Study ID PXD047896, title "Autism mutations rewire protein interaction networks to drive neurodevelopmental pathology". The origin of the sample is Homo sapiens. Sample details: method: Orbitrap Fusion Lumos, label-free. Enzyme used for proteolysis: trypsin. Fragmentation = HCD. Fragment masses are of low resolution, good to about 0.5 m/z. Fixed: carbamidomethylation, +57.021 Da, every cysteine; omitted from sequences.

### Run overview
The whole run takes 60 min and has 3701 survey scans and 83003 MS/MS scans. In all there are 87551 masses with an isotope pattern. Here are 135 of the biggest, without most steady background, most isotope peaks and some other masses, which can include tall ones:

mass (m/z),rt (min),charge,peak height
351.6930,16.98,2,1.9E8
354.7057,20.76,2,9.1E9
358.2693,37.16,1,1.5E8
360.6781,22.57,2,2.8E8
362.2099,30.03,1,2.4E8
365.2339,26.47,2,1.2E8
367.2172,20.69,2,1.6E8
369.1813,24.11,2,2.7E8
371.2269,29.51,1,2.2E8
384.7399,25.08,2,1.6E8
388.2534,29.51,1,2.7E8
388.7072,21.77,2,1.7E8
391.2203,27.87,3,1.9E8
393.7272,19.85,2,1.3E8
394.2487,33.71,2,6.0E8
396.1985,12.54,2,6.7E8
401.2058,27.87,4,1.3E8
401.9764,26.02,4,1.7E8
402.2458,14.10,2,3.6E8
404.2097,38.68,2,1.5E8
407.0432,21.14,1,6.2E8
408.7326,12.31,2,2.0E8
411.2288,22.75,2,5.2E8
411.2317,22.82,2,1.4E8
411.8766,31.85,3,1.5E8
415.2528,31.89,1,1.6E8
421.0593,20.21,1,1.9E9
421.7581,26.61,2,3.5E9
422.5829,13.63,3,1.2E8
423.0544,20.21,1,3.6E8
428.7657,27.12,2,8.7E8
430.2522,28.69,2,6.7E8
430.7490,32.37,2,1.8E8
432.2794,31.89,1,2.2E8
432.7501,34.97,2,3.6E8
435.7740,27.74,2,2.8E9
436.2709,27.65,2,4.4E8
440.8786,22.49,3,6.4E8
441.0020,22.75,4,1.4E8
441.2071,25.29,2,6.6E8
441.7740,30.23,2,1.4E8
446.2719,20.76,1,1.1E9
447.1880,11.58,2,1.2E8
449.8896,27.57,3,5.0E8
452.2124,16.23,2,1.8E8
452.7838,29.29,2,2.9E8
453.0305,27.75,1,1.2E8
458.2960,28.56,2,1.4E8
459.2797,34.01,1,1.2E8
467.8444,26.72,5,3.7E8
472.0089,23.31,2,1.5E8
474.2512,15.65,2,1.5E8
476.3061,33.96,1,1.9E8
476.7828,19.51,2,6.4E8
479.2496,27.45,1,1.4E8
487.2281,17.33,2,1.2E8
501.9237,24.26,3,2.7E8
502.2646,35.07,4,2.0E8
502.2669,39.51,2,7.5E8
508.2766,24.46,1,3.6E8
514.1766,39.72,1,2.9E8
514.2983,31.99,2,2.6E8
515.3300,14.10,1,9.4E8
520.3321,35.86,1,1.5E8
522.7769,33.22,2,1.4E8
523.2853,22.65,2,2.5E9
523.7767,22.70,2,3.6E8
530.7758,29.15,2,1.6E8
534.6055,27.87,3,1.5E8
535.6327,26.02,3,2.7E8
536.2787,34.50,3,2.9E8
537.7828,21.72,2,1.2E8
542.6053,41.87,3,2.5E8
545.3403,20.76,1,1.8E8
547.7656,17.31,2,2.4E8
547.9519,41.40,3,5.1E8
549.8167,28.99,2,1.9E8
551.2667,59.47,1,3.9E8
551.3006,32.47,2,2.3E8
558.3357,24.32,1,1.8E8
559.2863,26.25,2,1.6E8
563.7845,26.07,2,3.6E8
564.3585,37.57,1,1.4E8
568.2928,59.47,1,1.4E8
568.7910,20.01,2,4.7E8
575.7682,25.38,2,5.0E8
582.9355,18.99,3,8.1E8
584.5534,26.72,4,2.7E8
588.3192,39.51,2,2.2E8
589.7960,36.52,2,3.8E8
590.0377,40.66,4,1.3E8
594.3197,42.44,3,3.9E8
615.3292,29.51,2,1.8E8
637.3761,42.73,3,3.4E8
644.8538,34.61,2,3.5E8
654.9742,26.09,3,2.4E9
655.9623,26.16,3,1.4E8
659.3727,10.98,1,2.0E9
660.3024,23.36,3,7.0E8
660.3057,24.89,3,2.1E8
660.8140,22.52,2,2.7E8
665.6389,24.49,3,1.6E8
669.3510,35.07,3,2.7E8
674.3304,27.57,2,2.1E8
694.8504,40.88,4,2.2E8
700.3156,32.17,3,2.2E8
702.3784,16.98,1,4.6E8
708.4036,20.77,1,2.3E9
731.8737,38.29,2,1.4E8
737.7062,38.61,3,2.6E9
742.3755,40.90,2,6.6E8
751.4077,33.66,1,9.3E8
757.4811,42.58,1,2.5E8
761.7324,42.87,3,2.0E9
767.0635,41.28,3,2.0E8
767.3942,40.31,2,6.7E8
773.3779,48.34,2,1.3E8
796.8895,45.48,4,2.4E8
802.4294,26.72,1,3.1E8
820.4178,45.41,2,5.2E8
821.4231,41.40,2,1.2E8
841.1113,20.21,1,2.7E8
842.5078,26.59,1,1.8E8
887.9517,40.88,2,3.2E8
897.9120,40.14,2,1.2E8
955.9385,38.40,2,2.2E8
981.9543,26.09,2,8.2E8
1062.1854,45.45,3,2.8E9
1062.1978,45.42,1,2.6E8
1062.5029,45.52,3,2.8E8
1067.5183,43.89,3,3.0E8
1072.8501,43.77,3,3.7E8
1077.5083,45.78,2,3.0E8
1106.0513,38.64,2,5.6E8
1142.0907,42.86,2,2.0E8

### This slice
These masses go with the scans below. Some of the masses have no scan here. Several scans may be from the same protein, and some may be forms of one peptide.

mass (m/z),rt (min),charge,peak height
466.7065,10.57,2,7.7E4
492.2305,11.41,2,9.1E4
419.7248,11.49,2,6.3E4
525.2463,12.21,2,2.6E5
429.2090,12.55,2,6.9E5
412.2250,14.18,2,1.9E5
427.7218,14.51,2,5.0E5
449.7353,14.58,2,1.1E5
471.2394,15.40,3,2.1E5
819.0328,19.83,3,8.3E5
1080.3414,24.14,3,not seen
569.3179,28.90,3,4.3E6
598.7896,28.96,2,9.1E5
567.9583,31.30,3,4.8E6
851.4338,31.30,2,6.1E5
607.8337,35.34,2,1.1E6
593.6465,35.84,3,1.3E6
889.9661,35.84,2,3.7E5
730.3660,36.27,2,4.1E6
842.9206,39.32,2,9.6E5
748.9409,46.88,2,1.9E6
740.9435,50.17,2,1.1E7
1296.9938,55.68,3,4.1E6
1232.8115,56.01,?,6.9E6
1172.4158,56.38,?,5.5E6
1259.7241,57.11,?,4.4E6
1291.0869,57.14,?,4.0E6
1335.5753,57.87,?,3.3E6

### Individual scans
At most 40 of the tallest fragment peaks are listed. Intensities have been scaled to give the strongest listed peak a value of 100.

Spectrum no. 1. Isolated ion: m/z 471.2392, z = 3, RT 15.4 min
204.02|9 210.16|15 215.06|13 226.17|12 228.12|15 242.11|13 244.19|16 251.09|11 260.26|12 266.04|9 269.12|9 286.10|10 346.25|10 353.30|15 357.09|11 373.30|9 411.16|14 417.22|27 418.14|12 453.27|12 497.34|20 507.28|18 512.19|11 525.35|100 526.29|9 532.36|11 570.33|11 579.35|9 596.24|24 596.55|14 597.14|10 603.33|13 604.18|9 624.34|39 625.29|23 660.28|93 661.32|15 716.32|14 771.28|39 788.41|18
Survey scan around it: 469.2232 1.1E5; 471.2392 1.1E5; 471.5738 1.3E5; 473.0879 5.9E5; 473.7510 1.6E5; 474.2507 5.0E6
Peak assignments:
mz,ion
525.35,b5+
660.28,y6+
624.34,b6+
417.22,y3+
497.34,a5+
788.41,y7+
507.28,b5-H2O+
661.32,y6+ 13C
603.33,y5+
532.36,y4+
526.29,b5+ 13C
269.12,b2-NH3+
Leading candidate: ERAPAVQGADNQR (confidence 0.99)
From: Coiled-coil domain-containing protein 8 (CCDC8, Q9H0W5)

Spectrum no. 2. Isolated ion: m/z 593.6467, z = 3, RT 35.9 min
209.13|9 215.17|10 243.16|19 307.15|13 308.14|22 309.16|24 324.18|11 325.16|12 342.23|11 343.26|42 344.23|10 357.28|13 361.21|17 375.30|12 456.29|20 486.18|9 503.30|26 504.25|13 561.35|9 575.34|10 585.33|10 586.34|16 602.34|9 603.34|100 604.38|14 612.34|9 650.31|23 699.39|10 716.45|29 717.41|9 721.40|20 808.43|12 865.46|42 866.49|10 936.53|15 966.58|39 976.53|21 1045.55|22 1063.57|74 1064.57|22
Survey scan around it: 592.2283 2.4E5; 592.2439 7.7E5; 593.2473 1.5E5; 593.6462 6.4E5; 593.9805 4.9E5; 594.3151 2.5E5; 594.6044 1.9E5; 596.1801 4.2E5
Peak assignments:
mz,ion
603.34,b5+
1063.57,y10+
343.26,y3+
865.46,y8+
966.58,y9+
716.45,b6+
503.30,y4+
650.31,y5+
1064.57,y10+ 13C
1045.55,y10-H2O+
721.40,y6+
456.29,b4+
243.16,b2+
361.21,y6++
586.34,b5-NH3+
604.38,b5+ 13C
808.43,y7+
325.16,b3-NH3+ or y3-H2O+
324.18,b3-H2O+
342.23,b3+
585.33,b5-H2O+
575.34,a5+
215.17,a2+
699.39,b6-NH3+
866.49,y8+ 13C
717.41,b6+ 13C
486.18,b9++ or y4-NH3+
Leading candidate: NKVNFIPTGSAFCPVK (confidence 0.99)
From: Glucocorticoid-induced transcript 1 protein (GLCCI1, Q86VQ1)

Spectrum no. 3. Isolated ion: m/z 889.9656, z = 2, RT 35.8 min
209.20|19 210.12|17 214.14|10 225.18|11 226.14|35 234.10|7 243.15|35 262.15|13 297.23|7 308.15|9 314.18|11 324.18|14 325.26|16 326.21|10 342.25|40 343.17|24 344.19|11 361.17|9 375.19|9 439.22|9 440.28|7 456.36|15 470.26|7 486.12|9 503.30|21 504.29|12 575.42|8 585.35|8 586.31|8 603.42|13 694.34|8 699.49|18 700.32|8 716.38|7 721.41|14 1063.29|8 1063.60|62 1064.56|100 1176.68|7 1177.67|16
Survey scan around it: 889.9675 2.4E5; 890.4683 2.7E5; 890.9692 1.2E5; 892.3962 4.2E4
Same neutral mass as scan 2, in a different charge state and at about the same time. Recurring here: scan 2's b2+, b3+, b4+, b5+, b6+, y4+, y6+ and y10+.
Peak assignments:
mz,ion
1063.60,y10+
342.25,b3+
226.14,b2-NH3+
243.15,b2+
503.30,y4+
699.49,b6-NH3+
325.26,b3-NH3+ or y3-H2O+
456.36,b4+
721.41,y6+
324.18,b3-H2O+
603.42,b5+
314.18,a3+
225.18,b2-H2O+
439.22,b4-NH3+
700.32,b6-NH3+ 13C
586.31,b5-NH3+
585.35,b5-H2O+
575.42,a5+
1176.68,y11+
716.38,b6+
Leading candidate: NKVNFIPTGSAFCPVK (confidence 0.99)
From: Glucocorticoid-induced transcript 1 protein (GLCCI1, Q86VQ1)

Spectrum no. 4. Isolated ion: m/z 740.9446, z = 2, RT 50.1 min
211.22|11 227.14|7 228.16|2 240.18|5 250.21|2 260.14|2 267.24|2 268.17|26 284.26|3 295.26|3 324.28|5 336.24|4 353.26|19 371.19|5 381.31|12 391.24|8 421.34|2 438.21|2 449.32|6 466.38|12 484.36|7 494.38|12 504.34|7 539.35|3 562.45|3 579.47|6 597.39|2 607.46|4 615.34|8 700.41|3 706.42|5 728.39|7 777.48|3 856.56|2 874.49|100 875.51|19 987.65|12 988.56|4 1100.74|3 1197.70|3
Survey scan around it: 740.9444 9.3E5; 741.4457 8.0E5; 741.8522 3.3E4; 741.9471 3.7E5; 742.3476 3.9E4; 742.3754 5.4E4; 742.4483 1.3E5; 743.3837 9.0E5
Peak assignments:
mz,ion
874.49,y8+
353.26,a4+
875.51,y8+ 13C
987.65,y9+
466.38,a5+
494.38,b5+
381.31,b4+
391.24,y3+
227.14,b2+
504.34,y4+
579.47,a6+
706.42,y6+
607.46,b6+
988.56,y9+ 13C
1100.74,y10+
777.48,y7+
284.26,b3+
1197.70,y11+
260.14,y2+
856.56,y8-H2O+
267.24,b3-NH3+
Leading candidate: LLGPLLPASDLMLK (confidence 0.99)
From: Glucocorticoid-induced transcript 1 protein (GLCCI1, Q86VQ1)

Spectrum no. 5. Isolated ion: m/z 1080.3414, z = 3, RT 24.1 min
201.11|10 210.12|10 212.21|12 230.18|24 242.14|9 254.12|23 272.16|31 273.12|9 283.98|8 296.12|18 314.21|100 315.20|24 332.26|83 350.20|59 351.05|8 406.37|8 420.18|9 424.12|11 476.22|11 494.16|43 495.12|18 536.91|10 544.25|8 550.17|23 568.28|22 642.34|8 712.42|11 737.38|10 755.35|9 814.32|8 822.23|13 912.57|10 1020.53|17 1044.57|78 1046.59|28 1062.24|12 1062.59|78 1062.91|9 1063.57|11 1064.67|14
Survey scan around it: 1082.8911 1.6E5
Peak assignments: no ion series assigned
Leading candidate: none found

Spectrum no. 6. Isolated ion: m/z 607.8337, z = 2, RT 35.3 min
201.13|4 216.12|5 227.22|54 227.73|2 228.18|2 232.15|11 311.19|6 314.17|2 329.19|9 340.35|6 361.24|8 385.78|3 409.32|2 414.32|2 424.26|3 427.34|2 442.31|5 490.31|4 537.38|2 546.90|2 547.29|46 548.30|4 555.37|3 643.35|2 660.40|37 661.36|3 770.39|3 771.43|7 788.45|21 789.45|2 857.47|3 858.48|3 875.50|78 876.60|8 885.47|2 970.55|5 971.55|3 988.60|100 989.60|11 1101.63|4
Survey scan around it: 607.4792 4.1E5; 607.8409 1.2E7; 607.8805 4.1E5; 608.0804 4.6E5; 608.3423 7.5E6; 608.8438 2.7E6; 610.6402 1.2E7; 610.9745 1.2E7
Peak assignments:
mz,ion
988.60,y8+
875.50,y7+
227.22,b2+
788.45,y6+
989.60,y8+ 13C
876.60,y7+ 13C
771.43,y6-NH3+
340.35,b3+
970.55,y8-H2O+
1101.63,y9+
857.47,y7-H2O+
770.39,y6-H2O+
789.45,y6+ 13C
Leading candidate: LIISM(+15.99)TLHDR (confidence 0.95)
From: Unconventional myosin-IXb (MYO9B, Q13459)

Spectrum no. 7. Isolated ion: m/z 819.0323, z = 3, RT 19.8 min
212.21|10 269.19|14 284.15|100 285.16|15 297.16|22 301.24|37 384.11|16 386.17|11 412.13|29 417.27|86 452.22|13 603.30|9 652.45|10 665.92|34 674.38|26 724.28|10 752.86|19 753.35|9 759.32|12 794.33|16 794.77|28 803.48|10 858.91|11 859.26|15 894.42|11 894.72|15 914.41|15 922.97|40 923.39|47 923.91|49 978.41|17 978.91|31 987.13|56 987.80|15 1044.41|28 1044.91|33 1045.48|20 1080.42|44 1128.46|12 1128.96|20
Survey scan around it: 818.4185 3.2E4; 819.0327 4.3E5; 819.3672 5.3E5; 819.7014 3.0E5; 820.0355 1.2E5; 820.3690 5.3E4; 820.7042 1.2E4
Peak assignments:
mz,ion
417.27,y3+
987.13,y18++
923.39,y17++
1080.42,y20++
665.92,y11++
1044.91,y19++
794.77,y14++
674.38,y6+
297.16,b4+
1128.96,y21++
752.86,y21+++
859.26,y15++
894.72,y16++
269.19,a4+
759.32,y13++
803.48,y7+
603.30,y5+
Leading candidate: AGAPADQGAEAADNQREEAADNQR (confidence 0.99)
From: Coiled-coil domain-containing protein 8 (CCDC8, Q9H0W5)

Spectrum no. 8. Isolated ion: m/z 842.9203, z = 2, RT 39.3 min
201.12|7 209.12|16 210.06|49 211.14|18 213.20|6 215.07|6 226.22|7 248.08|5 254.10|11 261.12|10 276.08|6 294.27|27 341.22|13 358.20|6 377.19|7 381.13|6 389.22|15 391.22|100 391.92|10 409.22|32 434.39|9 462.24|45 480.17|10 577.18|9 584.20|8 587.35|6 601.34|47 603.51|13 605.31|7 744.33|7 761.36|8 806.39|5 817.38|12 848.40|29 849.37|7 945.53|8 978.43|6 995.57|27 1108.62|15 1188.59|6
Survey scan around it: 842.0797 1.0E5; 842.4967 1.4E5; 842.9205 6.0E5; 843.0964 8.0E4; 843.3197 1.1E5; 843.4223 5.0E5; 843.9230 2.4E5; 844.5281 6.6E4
Peak assignments:
mz,ion
391.22,b4-H2O+
601.34,y5+
462.24,b5-H2O+
409.22,b4+
848.40,y7+
995.57,y8+
294.27,a3+
209.12,b2+
389.22,y3+
1108.62,y9+
603.51,y10++
261.12,y2+
480.17,b5+
577.18,b6+
761.36,y6+
744.33,y6-NH3+
849.37,y7+ 13C
1188.59,y10-NH3+
381.13,a4+
978.43,y8-NH3+
Leading candidate: (-17.03)-QPISAPLFSCPDKNK (confidence 0.99)
From: Glucocorticoid-induced transcript 1 protein (GLCCI1, Q86VQ1)

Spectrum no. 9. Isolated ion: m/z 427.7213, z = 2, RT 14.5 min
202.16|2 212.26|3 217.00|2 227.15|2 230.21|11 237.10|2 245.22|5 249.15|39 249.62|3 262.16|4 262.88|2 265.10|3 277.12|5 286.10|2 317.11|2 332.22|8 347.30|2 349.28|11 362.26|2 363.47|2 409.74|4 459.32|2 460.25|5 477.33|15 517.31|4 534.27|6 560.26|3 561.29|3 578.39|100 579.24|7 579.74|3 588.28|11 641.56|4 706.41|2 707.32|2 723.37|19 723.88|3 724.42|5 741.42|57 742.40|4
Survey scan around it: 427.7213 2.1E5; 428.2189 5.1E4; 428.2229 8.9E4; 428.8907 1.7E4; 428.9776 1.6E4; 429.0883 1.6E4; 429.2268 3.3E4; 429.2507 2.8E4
Peak assignments:
mz,ion
578.39,y5+
741.42,y6+
249.15,a2+
723.37,y6-H2O+
477.33,y4+
230.21,y4-H2O++
349.28,y3+
332.22,y3-NH3+
579.24,y5+ 13C
277.12,b2+
460.25,y4-NH3+
245.22,y2-NH3+
742.40,y6+ 13C
262.16,y2+
561.29,y5-NH3+
560.26,y5-H2O+
459.32,y4-H2O+
Leading candidate: IYTQSSR (confidence 0.99)
From: Activating molecule in BECN1-regulated autophagy protein 1 (AMBRA1, Q9C0C7)

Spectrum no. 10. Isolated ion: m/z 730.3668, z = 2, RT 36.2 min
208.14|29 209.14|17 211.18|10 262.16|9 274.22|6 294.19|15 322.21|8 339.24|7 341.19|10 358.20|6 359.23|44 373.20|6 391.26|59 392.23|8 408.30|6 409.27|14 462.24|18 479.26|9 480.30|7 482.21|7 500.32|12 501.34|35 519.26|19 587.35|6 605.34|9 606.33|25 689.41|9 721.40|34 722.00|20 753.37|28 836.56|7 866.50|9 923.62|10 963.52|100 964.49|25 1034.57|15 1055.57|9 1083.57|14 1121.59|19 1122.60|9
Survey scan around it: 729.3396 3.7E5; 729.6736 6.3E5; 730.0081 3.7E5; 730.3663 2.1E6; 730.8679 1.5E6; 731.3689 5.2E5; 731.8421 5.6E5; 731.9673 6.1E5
Peak assignments:
mz,ion
963.52,y8+
359.23,y3+
501.34,y4-H2O+
721.40,precursor-H2O++
208.14,b2-H2O+
753.37,y6+
606.33,y5+
964.49,y8+ 13C
1121.59,y10+
519.26,y4+
1034.57,y9+
409.27,b4-NH3+
1083.57,b10-H2O+
923.62,b9-H2O+
341.19,y3-H2O+
866.50,y7+
689.41,b7-H2O+
262.16,y2+
479.26,b5-H2O+
1122.60,y10+ 13C
322.21,b3-NH3+
836.56,b8-H2O+
482.21,y8++
339.24,b3+
408.30,b4-H2O+
Leading candidate: QPISAPLFSCPDK (confidence 0.99)
From: Glucocorticoid-induced transcript 1 protein (GLCCI1, Q86VQ1)

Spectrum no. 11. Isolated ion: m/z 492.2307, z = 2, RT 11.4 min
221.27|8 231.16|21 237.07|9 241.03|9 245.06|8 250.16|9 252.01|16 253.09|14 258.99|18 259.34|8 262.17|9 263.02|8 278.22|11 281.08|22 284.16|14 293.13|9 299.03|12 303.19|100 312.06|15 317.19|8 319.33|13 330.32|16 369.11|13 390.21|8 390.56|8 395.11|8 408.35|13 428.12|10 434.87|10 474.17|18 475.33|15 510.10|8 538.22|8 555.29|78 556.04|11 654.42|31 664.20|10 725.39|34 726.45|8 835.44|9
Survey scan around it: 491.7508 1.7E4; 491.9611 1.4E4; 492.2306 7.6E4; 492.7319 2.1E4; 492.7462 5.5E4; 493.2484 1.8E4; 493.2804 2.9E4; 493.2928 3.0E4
Peak assignments:
mz,ion
303.19,y2+
555.29,y4+
725.39,y6+
654.42,y5+
231.16,a2+
258.99,b2+
312.06,b3-H2O+
278.22,y4++
241.03,b2-H2O+
726.45,y6+ 13C
Leading candidate: EEAVHDQR (confidence 0.99)
From: Coiled-coil domain-containing protein 8 (CCDC8, Q9H0W5)

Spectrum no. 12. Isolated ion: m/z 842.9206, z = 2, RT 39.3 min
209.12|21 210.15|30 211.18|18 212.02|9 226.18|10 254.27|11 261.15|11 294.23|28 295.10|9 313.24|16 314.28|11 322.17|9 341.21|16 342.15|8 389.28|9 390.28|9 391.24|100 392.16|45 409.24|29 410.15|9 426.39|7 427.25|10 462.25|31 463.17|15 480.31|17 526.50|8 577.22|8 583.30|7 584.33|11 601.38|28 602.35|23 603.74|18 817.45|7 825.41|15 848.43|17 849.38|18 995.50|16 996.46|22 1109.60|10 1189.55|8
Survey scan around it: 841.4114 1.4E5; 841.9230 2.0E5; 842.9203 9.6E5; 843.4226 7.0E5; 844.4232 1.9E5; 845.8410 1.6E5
The same precursor as scan 8 and at about the same time. Recurring here: scan 8's b4+, b5+, b6+, y2+, y3+, y5+, y7+ and y8+.
Peak assignments:
mz,ion
391.24,b4-H2O+
462.25,b5-H2O+
409.24,b4+
601.38,y5+
294.23,a3+
209.12,b2+
848.43,y7+
480.31,b5+
995.50,y8+
261.15,y2+
584.33,y5-NH3+
410.15,b4+ 13C
322.17,b3+
389.28,y3+
577.22,b6+
583.30,y5-H2O+
Leading candidate: (-17.03)-QPISAPLFSCPDKNK (confidence 0.99)
From: Glucocorticoid-induced transcript 1 protein (GLCCI1, Q86VQ1)

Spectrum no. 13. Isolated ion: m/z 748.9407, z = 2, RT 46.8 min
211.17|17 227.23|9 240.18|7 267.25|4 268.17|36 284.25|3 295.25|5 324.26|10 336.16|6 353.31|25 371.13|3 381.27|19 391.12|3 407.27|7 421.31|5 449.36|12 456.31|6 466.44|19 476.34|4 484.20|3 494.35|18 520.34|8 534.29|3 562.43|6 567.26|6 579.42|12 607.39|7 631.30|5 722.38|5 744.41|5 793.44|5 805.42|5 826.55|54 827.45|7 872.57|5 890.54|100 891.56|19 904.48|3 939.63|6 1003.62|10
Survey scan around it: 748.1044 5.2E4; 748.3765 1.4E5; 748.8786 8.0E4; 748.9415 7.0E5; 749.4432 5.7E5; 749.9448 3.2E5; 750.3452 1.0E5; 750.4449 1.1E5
Relative to scan 4, this peptide measures about 15.99 Da heavier. Shared peaks include scan 4's b2+, b3+, b4+ and b5+. Shifted by that mass: scan 4's y3+ to 407.27, y4+ to 520.34, y6+ to 722.38, y7+ to 793.44, y8+ to 890.54.
Peak assignments:
mz,ion
890.54,y8+
353.31,a4+
891.56,y8+ 13C
466.44,a5+
381.27,b4+
494.35,b5+
579.42,a6+
1003.62,y9+
227.23,b2+
520.34,y4+
407.27,y3+
793.44,y7+
872.57,y8-H2O+
722.38,y6+
267.25,b3-NH3+
476.34,b5-H2O+
284.25,b3+
Leading candidate: LLGPLLPASDLM(+15.99)LK (confidence 0.99)
From: Glucocorticoid-induced transcript 1 protein (GLCCI1, Q86VQ1)

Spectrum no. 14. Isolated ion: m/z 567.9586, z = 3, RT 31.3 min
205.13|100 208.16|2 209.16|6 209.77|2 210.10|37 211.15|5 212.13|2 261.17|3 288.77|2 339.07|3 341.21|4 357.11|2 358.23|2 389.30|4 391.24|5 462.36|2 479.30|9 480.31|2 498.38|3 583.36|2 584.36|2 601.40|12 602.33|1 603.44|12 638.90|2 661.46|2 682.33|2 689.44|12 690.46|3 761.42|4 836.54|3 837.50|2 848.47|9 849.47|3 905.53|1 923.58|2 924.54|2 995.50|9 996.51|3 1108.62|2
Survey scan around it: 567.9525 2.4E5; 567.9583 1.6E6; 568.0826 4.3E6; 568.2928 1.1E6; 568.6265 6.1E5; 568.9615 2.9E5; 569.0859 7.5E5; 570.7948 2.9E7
Relative to scan 12, the neutral mass is about 17.03 Da heavier. Shared peaks include that scan's y2+, y3+, y5+, y7+ and y8+.
Peak assignments:
mz,ion
603.44,y10++
689.44,b7-H2O+
601.40,y5+
995.50,y8+
848.47,y7+
479.30,b5-H2O+
209.16,b2-NH3+
761.42,y6+
389.30,y3+
261.17,y2+
996.51,y8+ 13C
836.54,b8-H2O+
498.38,y8++
849.47,y7+ 13C
462.36,b9-H2O++
584.36,y5-NH3+
208.16,b2-H2O+
1108.62,y9+
602.33,y5+ 13C
Leading candidate: QPISAPLFSCPDKNK (confidence 0.99)
From: Glucocorticoid-induced transcript 1 protein (GLCCI1, Q86VQ1)

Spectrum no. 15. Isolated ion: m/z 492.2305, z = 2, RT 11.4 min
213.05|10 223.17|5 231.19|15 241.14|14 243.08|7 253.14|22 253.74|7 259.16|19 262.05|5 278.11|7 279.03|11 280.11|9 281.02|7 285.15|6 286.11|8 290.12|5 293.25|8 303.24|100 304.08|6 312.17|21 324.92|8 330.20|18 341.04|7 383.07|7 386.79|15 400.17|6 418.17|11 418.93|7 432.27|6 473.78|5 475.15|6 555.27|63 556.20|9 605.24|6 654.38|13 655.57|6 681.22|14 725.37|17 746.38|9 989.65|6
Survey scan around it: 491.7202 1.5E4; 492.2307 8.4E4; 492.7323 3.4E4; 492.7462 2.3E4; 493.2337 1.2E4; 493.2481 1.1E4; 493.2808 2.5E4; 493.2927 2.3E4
The same precursor as scan 11 and at about the same time. Recurring here: that scan's b2+, y2+, y4+, y4++, y5+ and y6+.
Peak assignments:
mz,ion
303.24,y2+
555.27,y4+
312.17,b3-H2O+
259.16,b2+
330.20,b3+
725.37,y6+
231.19,a2+
681.22,b6+
241.14,b2-H2O+
654.38,y5+
418.17,y3+
556.20,y4+ 13C
286.11,y2-NH3+
278.11,y4++
285.15,y2-H2O+
400.17,y3-H2O+
655.57,y5+ 13C
Leading candidate: EEAVHDQR (confidence 0.99)
From: Coiled-coil domain-containing protein 8 (CCDC8, Q9H0W5)

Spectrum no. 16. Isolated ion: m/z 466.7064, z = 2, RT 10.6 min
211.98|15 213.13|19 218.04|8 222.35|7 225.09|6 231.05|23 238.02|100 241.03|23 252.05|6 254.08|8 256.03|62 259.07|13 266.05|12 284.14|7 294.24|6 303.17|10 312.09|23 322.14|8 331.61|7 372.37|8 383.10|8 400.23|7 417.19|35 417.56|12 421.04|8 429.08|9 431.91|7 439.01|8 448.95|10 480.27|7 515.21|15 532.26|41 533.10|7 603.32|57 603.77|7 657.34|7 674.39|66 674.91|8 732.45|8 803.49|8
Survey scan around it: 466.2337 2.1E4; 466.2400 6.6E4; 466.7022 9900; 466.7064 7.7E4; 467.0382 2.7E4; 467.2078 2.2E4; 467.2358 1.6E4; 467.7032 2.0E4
Compared with scan 7, the neutral mass is about 1522.68 Da lighter. The peaks in common include that scan's y3+, y5+, y6+ and y7+.
Peak assignments:
mz,ion
674.39,y6+
603.32,y5+
532.26,y4+
417.19,y3+
241.03,b2-H2O+
231.05,a2+
312.09,b3-H2O+
515.21,y4-NH3+
259.07,b2+
303.17,y2+
383.10,b4-H2O+
803.49,y7+
657.34,y6-NH3+
400.23,y3-NH3+
533.10,y4+ 13C
Leading candidate: EEAADNQR (confidence 0.99)
From: Coiled-coil domain-containing protein 8 (CCDC8, Q9H0W5)

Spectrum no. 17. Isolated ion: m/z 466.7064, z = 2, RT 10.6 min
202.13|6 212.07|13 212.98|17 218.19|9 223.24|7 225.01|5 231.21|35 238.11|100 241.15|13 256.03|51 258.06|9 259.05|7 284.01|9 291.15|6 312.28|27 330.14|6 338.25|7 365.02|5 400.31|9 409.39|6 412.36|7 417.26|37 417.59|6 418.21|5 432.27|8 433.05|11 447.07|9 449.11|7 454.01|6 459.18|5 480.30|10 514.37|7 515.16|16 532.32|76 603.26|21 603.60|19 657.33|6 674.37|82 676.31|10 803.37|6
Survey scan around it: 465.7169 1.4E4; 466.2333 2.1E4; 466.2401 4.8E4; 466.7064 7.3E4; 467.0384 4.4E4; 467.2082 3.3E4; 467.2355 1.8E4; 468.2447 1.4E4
Same precursor as scan 16 and at about the same time. Shared peaks include that scan's y3+, y4+, y5+, y6+ and y7+.
Peak assignments:
mz,ion
674.37,y6+
532.32,y4+
417.26,y3+
231.21,a2+
312.28,b3-H2O+
603.26,y5+
241.15,b2-H2O+
400.31,y3-NH3+
514.37,y4-H2O+
657.33,y6-NH3+
803.37,y7+
330.14,b3+
Leading candidate: EEAADNQR (confidence 0.99)
From: Coiled-coil domain-containing protein 8 (CCDC8, Q9H0W5)

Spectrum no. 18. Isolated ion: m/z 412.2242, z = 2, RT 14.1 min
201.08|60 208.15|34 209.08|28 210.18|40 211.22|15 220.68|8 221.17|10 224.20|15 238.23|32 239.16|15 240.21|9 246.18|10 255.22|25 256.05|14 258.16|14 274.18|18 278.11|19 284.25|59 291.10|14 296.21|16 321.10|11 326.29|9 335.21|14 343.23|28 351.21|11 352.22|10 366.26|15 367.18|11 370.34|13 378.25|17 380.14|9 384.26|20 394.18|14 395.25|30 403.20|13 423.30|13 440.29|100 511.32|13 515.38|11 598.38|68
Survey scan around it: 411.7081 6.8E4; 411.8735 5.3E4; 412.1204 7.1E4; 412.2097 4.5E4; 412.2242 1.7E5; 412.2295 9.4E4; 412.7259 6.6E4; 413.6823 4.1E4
Peak assignments:
mz,ion
440.29,y4+
598.38,y6+
208.15,b2-H2O+
343.23,y3+
384.26,b4+
296.21,b3-NH3+
366.26,b4-H2O+
511.32,y5+
403.20,precursor-H2O++
246.18,y2+
Leading candidate: QPSAPPAR (confidence 0.99)
From: Coiled-coil domain-containing protein 8 (CCDC8, Q9H0W5)

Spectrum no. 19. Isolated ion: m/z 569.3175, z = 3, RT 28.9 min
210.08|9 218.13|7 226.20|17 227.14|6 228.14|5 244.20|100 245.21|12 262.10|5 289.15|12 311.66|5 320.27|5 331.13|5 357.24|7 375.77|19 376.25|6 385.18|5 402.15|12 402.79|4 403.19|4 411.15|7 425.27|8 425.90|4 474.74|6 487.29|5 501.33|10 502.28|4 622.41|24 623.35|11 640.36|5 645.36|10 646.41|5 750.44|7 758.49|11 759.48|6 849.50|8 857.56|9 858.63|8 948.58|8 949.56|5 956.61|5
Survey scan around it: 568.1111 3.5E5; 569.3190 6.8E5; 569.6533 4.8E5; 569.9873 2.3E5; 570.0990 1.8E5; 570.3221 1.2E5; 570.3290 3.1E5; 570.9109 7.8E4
Peak assignments:
mz,ion
289.15,y3+
758.49,b7+
645.36,b6+
948.58,y10+
218.13,y2+
474.74,y10++
376.25,b3+
759.48,b7+ 13C
949.56,y10+ 13C
646.41,b6+ 13C
Leading candidate: FMPVGLIAGASLLM(+15.99)AAK (confidence 0.55); or FM(+15.99)PVGLIAGASLLMAAK (confidence 0.35)
From: Transmembrane protein 14B (TMEM14B, Q9NUH8) (or a close relative)

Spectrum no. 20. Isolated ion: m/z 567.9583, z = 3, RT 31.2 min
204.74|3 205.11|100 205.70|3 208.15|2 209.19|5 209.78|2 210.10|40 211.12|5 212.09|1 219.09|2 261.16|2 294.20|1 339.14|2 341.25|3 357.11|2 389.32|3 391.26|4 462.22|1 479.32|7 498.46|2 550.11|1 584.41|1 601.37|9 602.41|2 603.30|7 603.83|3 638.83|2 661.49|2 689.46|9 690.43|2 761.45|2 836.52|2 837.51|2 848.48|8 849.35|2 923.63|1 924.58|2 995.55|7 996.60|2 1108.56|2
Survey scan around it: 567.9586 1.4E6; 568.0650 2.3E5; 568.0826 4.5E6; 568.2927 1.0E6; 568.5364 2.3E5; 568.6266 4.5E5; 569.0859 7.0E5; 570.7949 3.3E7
Same precursor as scan 14 and at about the same time. Recurring here: that scan's y2+, y3+, y5+, y7+, y8+, y9+ and y10++.
Peak assignments:
mz,ion
689.46,b7-H2O+
601.37,y5+
848.48,y7+
479.32,b5-H2O+
603.30,y10++
995.55,y8+
209.19,b2-NH3+
389.32,y3+
261.16,y2+
339.14,b3+
996.60,y8+ 13C
1108.56,y9+
849.35,y7+ 13C
602.41,y5+ 13C
Leading candidate: QPISAPLFSCPDKNK (confidence 0.99)
From: Glucocorticoid-induced transcript 1 protein (GLCCI1, Q86VQ1)

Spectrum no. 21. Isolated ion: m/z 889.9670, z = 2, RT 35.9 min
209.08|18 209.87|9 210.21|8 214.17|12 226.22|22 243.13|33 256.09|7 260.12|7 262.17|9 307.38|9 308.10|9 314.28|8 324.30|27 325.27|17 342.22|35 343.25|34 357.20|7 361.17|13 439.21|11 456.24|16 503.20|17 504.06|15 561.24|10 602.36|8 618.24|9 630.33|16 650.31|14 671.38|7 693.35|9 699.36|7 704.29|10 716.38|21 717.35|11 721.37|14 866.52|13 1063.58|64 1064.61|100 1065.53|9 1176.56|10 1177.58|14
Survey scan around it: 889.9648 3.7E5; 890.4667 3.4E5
The same neutral mass as scan 2, in a different charge state and at about the same time. The peaks in common include scan 2's b3+, b4+, b6+, y3+, y4+, y5+, y6+ and y10+.
Peak assignments:
mz,ion
1063.58,y10+
342.22,b3+
343.25,y3+
243.13,b2+
324.30,b3-H2O+
226.22,b2-NH3+
716.38,b6+
503.20,y4+
456.24,b4+
721.37,y6+
650.31,y5+
717.35,b6+ 13C
439.21,b4-NH3+
704.29,y6-NH3+
1176.56,y11+
314.28,a3+
699.36,b6-NH3+
Leading candidate: NKVNFIPTGSAFCPVK (confidence 0.99)
From: Glucocorticoid-induced transcript 1 protein (GLCCI1, Q86VQ1)

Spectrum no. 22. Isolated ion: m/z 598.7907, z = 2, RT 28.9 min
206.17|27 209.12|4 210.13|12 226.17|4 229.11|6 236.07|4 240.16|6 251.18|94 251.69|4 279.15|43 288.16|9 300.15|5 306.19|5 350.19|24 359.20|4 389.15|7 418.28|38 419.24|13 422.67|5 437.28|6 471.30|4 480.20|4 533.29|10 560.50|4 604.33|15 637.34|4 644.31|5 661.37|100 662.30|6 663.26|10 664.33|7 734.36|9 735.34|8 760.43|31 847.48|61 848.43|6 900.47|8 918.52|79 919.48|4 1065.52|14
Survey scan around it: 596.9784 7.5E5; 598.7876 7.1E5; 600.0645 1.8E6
Peak assignments:
mz,ion
918.52,b8+
847.48,b7+
279.15,y2+
350.19,y3+
604.33,b5+
533.29,b4+
900.47,b8-H2O+
848.43,b7+ 13C
919.48,b8+ 13C
Leading candidate: KCPFADQALF (confidence 0.40)
From: Killer cell lectin-like receptor subfamily G member 1 (KLRG1, Q96E93), if the peptide is right

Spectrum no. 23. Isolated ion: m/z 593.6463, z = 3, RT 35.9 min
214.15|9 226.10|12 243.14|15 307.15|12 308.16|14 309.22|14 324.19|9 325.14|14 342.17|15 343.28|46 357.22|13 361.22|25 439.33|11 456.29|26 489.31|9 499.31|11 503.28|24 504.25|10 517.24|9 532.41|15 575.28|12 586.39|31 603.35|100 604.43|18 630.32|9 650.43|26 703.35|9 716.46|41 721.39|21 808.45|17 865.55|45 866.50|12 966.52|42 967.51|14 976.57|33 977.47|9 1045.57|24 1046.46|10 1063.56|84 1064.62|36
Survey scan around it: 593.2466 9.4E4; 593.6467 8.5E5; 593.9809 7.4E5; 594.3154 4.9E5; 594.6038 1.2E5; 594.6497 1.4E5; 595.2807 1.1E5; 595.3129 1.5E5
The same neutral mass as scan 3, at another charge and at about the same time. Recurring here: scan 3's b2+, b3+, b4+, b5+, b6+, y4+, y6+ and y10+.
Peak assignments:
mz,ion
603.35,b5+
1063.56,y10+
343.28,y3+
865.55,y8+
966.52,y9+
716.46,b6+
1064.62,y10+ 13C
586.39,b5-NH3+
456.29,b4+
650.43,y5+
361.22,y6++
503.28,y4+
1045.57,y10-H2O+
721.39,y6+
604.43,b5+ 13C
808.45,y7+
532.41,y10++
342.17,b3+
243.14,b2+
967.51,y9+ 13C
226.10,b2-NH3+
866.50,y8+ 13C
439.33,b4-NH3+
504.25,y4+ 13C
1046.46,y10-H2O+ 13C
630.32,b12-NH3++ or b12-H2O++
703.35,y6-H2O+
324.19,b3-H2O+
Leading candidate: NKVNFIPTGSAFCPVK (confidence 0.99)
From: Glucocorticoid-induced transcript 1 protein (GLCCI1, Q86VQ1)

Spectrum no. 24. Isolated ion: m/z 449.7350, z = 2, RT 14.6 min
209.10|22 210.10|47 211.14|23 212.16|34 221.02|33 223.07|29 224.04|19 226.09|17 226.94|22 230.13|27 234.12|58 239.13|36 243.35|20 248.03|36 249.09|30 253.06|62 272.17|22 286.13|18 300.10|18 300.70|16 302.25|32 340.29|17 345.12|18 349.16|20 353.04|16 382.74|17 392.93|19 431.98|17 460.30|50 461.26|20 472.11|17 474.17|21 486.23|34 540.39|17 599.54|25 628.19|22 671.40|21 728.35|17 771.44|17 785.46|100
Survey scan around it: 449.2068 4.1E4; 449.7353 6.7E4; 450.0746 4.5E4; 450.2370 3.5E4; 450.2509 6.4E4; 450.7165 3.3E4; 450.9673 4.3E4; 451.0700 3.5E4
Peak assignments:
mz,ion
785.46,y7+
234.12,y2+
486.23,y4+
272.17,a3+
349.16,y3+
300.10,b3+
728.35,y6+
Leading candidate: LGEIHDSK (confidence 0.99)
From: Phosphatidylinositol 3-kinase regulatory subunit gamma (PIK3R3, Q92569)

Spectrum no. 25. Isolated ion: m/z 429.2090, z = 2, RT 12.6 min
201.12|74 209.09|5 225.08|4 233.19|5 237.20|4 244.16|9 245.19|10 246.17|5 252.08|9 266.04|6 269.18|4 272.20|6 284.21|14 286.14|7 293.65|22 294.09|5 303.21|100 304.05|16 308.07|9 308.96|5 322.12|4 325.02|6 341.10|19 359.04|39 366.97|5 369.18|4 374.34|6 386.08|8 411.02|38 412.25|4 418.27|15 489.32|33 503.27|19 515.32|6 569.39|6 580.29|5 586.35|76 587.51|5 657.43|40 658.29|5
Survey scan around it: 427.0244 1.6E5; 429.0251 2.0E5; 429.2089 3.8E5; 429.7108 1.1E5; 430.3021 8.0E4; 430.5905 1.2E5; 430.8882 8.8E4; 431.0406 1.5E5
Peak assignments:
mz,ion
303.21,y2+
586.35,y5+
201.12,b2+
657.43,y6+
489.32,y4+
293.65,y5++
418.27,y3+
245.19,y4++
244.16,a3+
286.14,y2-NH3+
569.39,y5-NH3+
272.20,b3+
587.51,y5+ 13C
658.29,y6+ 13C
369.18,b4+
Leading candidate: AEAPADQR (confidence 0.99)
From: Coiled-coil domain-containing protein 8 (CCDC8, Q9H0W5)

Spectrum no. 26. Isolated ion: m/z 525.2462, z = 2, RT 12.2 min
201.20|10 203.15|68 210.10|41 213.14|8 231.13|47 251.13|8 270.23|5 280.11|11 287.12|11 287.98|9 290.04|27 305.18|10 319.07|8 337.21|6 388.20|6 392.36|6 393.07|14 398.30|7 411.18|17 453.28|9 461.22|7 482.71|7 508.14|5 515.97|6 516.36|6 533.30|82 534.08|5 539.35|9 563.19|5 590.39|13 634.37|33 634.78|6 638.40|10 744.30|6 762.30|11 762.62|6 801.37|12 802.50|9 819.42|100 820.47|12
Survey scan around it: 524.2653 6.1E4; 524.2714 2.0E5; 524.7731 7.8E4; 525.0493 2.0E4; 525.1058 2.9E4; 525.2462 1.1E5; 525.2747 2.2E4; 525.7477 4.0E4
Peak assignments:
mz,ion
819.42,y8+
533.30,y5+
203.15,a2+
231.13,b2+
634.37,y6+
820.47,y8+ 13C
801.37,y8-H2O+
762.30,y7+
213.14,b2-H2O+
398.30,b4-H2O+
744.30,y7-H2O+
388.20,a4+
270.23,b3-H2O+
Leading candidate: TEGQTPSSSR (confidence 0.90)
From: Activating molecule in BECN1-regulated autophagy protein 1 (AMBRA1, Q9C0C7)

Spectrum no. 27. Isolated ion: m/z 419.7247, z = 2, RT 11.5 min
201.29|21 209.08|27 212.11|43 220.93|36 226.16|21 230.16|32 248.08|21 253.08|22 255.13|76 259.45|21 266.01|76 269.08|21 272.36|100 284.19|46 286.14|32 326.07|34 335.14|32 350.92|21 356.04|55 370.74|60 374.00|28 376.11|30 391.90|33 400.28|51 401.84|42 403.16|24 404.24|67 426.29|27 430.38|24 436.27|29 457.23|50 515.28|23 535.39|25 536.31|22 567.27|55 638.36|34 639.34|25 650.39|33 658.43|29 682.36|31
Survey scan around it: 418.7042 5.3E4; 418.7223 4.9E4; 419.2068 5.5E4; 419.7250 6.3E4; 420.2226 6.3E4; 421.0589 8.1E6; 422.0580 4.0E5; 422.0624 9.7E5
Peak assignments:
mz,ion
404.24,y3+
567.27,y4+
284.19,y4++
638.36,y5+
201.29,b2+
Leading candidate: EAAYTKR (confidence 0.85)
From: Thymidine kinase, cytosolic (TK1, P04183)

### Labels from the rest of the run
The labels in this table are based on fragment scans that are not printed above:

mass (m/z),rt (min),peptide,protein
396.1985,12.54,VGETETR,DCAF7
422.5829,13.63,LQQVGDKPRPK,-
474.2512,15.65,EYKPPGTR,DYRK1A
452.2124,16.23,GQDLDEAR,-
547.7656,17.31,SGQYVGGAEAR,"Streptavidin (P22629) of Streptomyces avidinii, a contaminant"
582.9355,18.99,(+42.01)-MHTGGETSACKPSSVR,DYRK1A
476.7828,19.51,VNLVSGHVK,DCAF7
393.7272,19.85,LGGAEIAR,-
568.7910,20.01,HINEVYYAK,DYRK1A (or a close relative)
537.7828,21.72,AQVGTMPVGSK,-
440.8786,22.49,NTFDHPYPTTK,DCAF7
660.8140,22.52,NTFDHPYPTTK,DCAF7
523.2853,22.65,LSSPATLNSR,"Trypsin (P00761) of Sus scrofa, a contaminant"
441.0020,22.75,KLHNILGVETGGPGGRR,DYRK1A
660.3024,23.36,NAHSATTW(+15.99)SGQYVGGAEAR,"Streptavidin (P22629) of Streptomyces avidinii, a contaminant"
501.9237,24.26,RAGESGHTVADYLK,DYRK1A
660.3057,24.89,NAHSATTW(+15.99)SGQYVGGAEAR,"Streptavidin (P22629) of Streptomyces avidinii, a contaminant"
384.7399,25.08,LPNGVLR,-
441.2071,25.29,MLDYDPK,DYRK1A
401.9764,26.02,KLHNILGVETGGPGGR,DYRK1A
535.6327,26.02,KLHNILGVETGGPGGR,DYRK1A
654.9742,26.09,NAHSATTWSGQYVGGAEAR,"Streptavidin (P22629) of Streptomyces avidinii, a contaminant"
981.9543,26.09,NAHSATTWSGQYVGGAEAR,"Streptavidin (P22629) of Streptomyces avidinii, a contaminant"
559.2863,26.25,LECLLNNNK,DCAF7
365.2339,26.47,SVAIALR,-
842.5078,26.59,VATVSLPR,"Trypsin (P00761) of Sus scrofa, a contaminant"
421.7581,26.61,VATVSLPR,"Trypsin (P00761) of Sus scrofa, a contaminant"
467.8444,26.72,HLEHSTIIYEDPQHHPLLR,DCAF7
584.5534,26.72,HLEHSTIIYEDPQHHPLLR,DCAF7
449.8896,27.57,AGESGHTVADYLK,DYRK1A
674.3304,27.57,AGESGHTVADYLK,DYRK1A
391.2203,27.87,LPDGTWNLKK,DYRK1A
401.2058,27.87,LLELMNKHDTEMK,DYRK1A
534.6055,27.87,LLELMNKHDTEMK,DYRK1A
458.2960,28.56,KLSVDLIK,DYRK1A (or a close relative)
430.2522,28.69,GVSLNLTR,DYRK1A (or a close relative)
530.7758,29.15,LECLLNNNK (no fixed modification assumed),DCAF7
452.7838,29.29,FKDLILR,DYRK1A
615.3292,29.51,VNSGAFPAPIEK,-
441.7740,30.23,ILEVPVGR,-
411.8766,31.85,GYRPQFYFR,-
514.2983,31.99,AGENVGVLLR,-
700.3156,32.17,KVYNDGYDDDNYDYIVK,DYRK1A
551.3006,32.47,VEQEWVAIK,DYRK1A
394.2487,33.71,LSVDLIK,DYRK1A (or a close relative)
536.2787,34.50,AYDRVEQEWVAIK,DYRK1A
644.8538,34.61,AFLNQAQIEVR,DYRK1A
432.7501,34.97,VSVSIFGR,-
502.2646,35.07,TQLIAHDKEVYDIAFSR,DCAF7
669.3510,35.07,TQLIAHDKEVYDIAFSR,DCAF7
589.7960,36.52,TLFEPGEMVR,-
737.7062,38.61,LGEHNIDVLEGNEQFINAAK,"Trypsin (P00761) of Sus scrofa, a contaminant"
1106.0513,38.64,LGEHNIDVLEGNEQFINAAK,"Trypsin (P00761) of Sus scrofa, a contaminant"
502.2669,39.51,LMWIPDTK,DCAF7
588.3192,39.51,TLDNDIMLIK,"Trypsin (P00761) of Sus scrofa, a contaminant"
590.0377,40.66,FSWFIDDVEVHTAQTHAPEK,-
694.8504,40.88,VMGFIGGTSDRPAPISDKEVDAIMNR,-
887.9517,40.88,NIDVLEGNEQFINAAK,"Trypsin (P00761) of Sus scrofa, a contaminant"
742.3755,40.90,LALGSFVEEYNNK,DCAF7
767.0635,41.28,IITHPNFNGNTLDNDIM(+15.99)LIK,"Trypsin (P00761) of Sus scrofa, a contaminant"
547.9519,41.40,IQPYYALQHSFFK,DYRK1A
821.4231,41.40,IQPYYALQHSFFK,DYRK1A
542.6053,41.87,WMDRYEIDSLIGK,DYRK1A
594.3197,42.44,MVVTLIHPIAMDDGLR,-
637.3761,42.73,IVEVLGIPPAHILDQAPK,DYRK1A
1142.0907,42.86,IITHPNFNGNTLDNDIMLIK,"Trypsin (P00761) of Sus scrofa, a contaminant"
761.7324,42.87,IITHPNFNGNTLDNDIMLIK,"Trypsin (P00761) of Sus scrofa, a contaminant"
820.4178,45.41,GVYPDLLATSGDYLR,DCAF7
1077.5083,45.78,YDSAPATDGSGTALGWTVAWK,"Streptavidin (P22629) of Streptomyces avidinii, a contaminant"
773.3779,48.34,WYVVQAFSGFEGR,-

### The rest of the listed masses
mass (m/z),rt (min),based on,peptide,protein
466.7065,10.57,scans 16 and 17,EEAADNQR,CCDC8
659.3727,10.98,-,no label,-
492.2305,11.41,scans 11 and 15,EEAVHDQR,CCDC8
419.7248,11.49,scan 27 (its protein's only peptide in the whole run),EAAYTKR,TK1 (rests on one peptide)
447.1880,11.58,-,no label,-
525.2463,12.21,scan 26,TEGQTPSSSR,AMBRA1
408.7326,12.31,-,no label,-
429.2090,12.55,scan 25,AEAPADQR,CCDC8
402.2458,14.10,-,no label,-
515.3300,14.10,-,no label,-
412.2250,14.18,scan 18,QPSAPPAR,CCDC8
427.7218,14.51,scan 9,IYTQSSR,AMBRA1
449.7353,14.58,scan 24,LGEIHDSK,PIK3R3
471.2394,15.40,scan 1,ERAPAVQGADNQR,CCDC8
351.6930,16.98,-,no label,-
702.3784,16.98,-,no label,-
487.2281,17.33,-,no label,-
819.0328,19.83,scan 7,AGAPADQGAEAADNQREEAADNQR,CCDC8
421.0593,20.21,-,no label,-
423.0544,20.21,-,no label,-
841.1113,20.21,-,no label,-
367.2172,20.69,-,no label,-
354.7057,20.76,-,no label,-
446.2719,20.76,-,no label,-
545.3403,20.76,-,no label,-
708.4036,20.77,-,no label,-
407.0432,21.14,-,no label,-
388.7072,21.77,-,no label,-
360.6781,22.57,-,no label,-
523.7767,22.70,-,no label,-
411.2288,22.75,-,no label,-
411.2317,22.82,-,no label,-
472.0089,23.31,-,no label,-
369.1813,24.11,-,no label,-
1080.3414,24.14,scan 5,no label,-
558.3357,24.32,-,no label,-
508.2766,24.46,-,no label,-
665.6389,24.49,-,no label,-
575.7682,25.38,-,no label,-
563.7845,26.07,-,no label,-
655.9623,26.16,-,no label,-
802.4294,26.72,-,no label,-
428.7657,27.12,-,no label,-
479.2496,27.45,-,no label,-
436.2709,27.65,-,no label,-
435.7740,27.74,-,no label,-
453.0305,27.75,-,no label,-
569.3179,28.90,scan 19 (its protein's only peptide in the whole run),FMPVGLIAGASLLM(+15.99)AAK (site uncertain),TMEM14B (or a close relative) (rests on one peptide)
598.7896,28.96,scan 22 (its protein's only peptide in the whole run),KCPFADQALF (only a guess),"KLRG1, if the peptide is right (rests on one peptide)"
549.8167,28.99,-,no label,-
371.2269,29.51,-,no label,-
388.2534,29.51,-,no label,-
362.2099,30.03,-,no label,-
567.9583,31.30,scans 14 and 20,QPISAPLFSCPDKNK,GLCCI1
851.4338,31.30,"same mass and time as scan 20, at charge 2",QPISAPLFSCPDKNK,GLCCI1
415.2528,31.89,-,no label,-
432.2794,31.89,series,"probably an ethoxylated polymer, in a series with steps of C2H4O",-
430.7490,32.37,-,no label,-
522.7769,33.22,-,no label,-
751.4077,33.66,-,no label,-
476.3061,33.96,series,"probably an ethoxylated polymer, in a series with steps of C2H4O",-
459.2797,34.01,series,"probably an ethoxylated polymer, in a series with steps of C2H4O",-
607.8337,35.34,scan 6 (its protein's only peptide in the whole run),LIISM(+15.99)TLHDR,MYO9B (rests on one peptide)
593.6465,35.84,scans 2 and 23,NKVNFIPTGSAFCPVK,GLCCI1
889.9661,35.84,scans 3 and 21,NKVNFIPTGSAFCPVK,GLCCI1
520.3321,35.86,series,"probably an ethoxylated polymer, in a series with steps of C2H4O",-
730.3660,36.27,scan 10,QPISAPLFSCPDK,GLCCI1
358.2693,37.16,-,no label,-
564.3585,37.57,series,"probably an ethoxylated polymer, in a series with steps of C2H4O",-
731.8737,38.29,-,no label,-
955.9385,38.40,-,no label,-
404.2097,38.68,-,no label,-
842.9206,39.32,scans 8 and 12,(-17.03)-QPISAPLFSCPDKNK,GLCCI1
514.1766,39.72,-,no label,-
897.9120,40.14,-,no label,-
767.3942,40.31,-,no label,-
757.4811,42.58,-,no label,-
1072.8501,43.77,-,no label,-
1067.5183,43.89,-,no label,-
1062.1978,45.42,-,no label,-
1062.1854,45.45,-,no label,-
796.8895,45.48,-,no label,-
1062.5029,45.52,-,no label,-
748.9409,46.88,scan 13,LLGPLLPASDLM(+15.99)LK,GLCCI1
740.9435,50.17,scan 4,LLGPLLPASDLMLK,GLCCI1
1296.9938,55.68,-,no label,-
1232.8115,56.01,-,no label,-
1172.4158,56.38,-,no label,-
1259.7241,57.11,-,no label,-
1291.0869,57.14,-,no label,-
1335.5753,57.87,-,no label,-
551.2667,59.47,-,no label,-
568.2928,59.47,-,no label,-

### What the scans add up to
- Scans 1, 7, 11, 15, 16, 17, 18 and 25: 6 peptides of Coiled-coil domain-containing protein 8 (CCDC8, Q9H0W5). These scans cover residues 163-170, 321-344, 369-376 and 409-429 of its 538 residues.
- Scans 2, 3, 4, 8, 10, 12, 13, 14, 20, 21 and 23: 4 peptides of Glucocorticoid-induced transcript 1 protein (GLCCI1, Q86VQ1). These scans cover residues 436-478 of its 547 residues.
- Scans 9 and 26: 2 peptides of Activating molecule in BECN1-regulated autophagy protein 1 (AMBRA1, Q9C0C7). These scans cover residues 622-631 and 660-666 of its 1298 residues.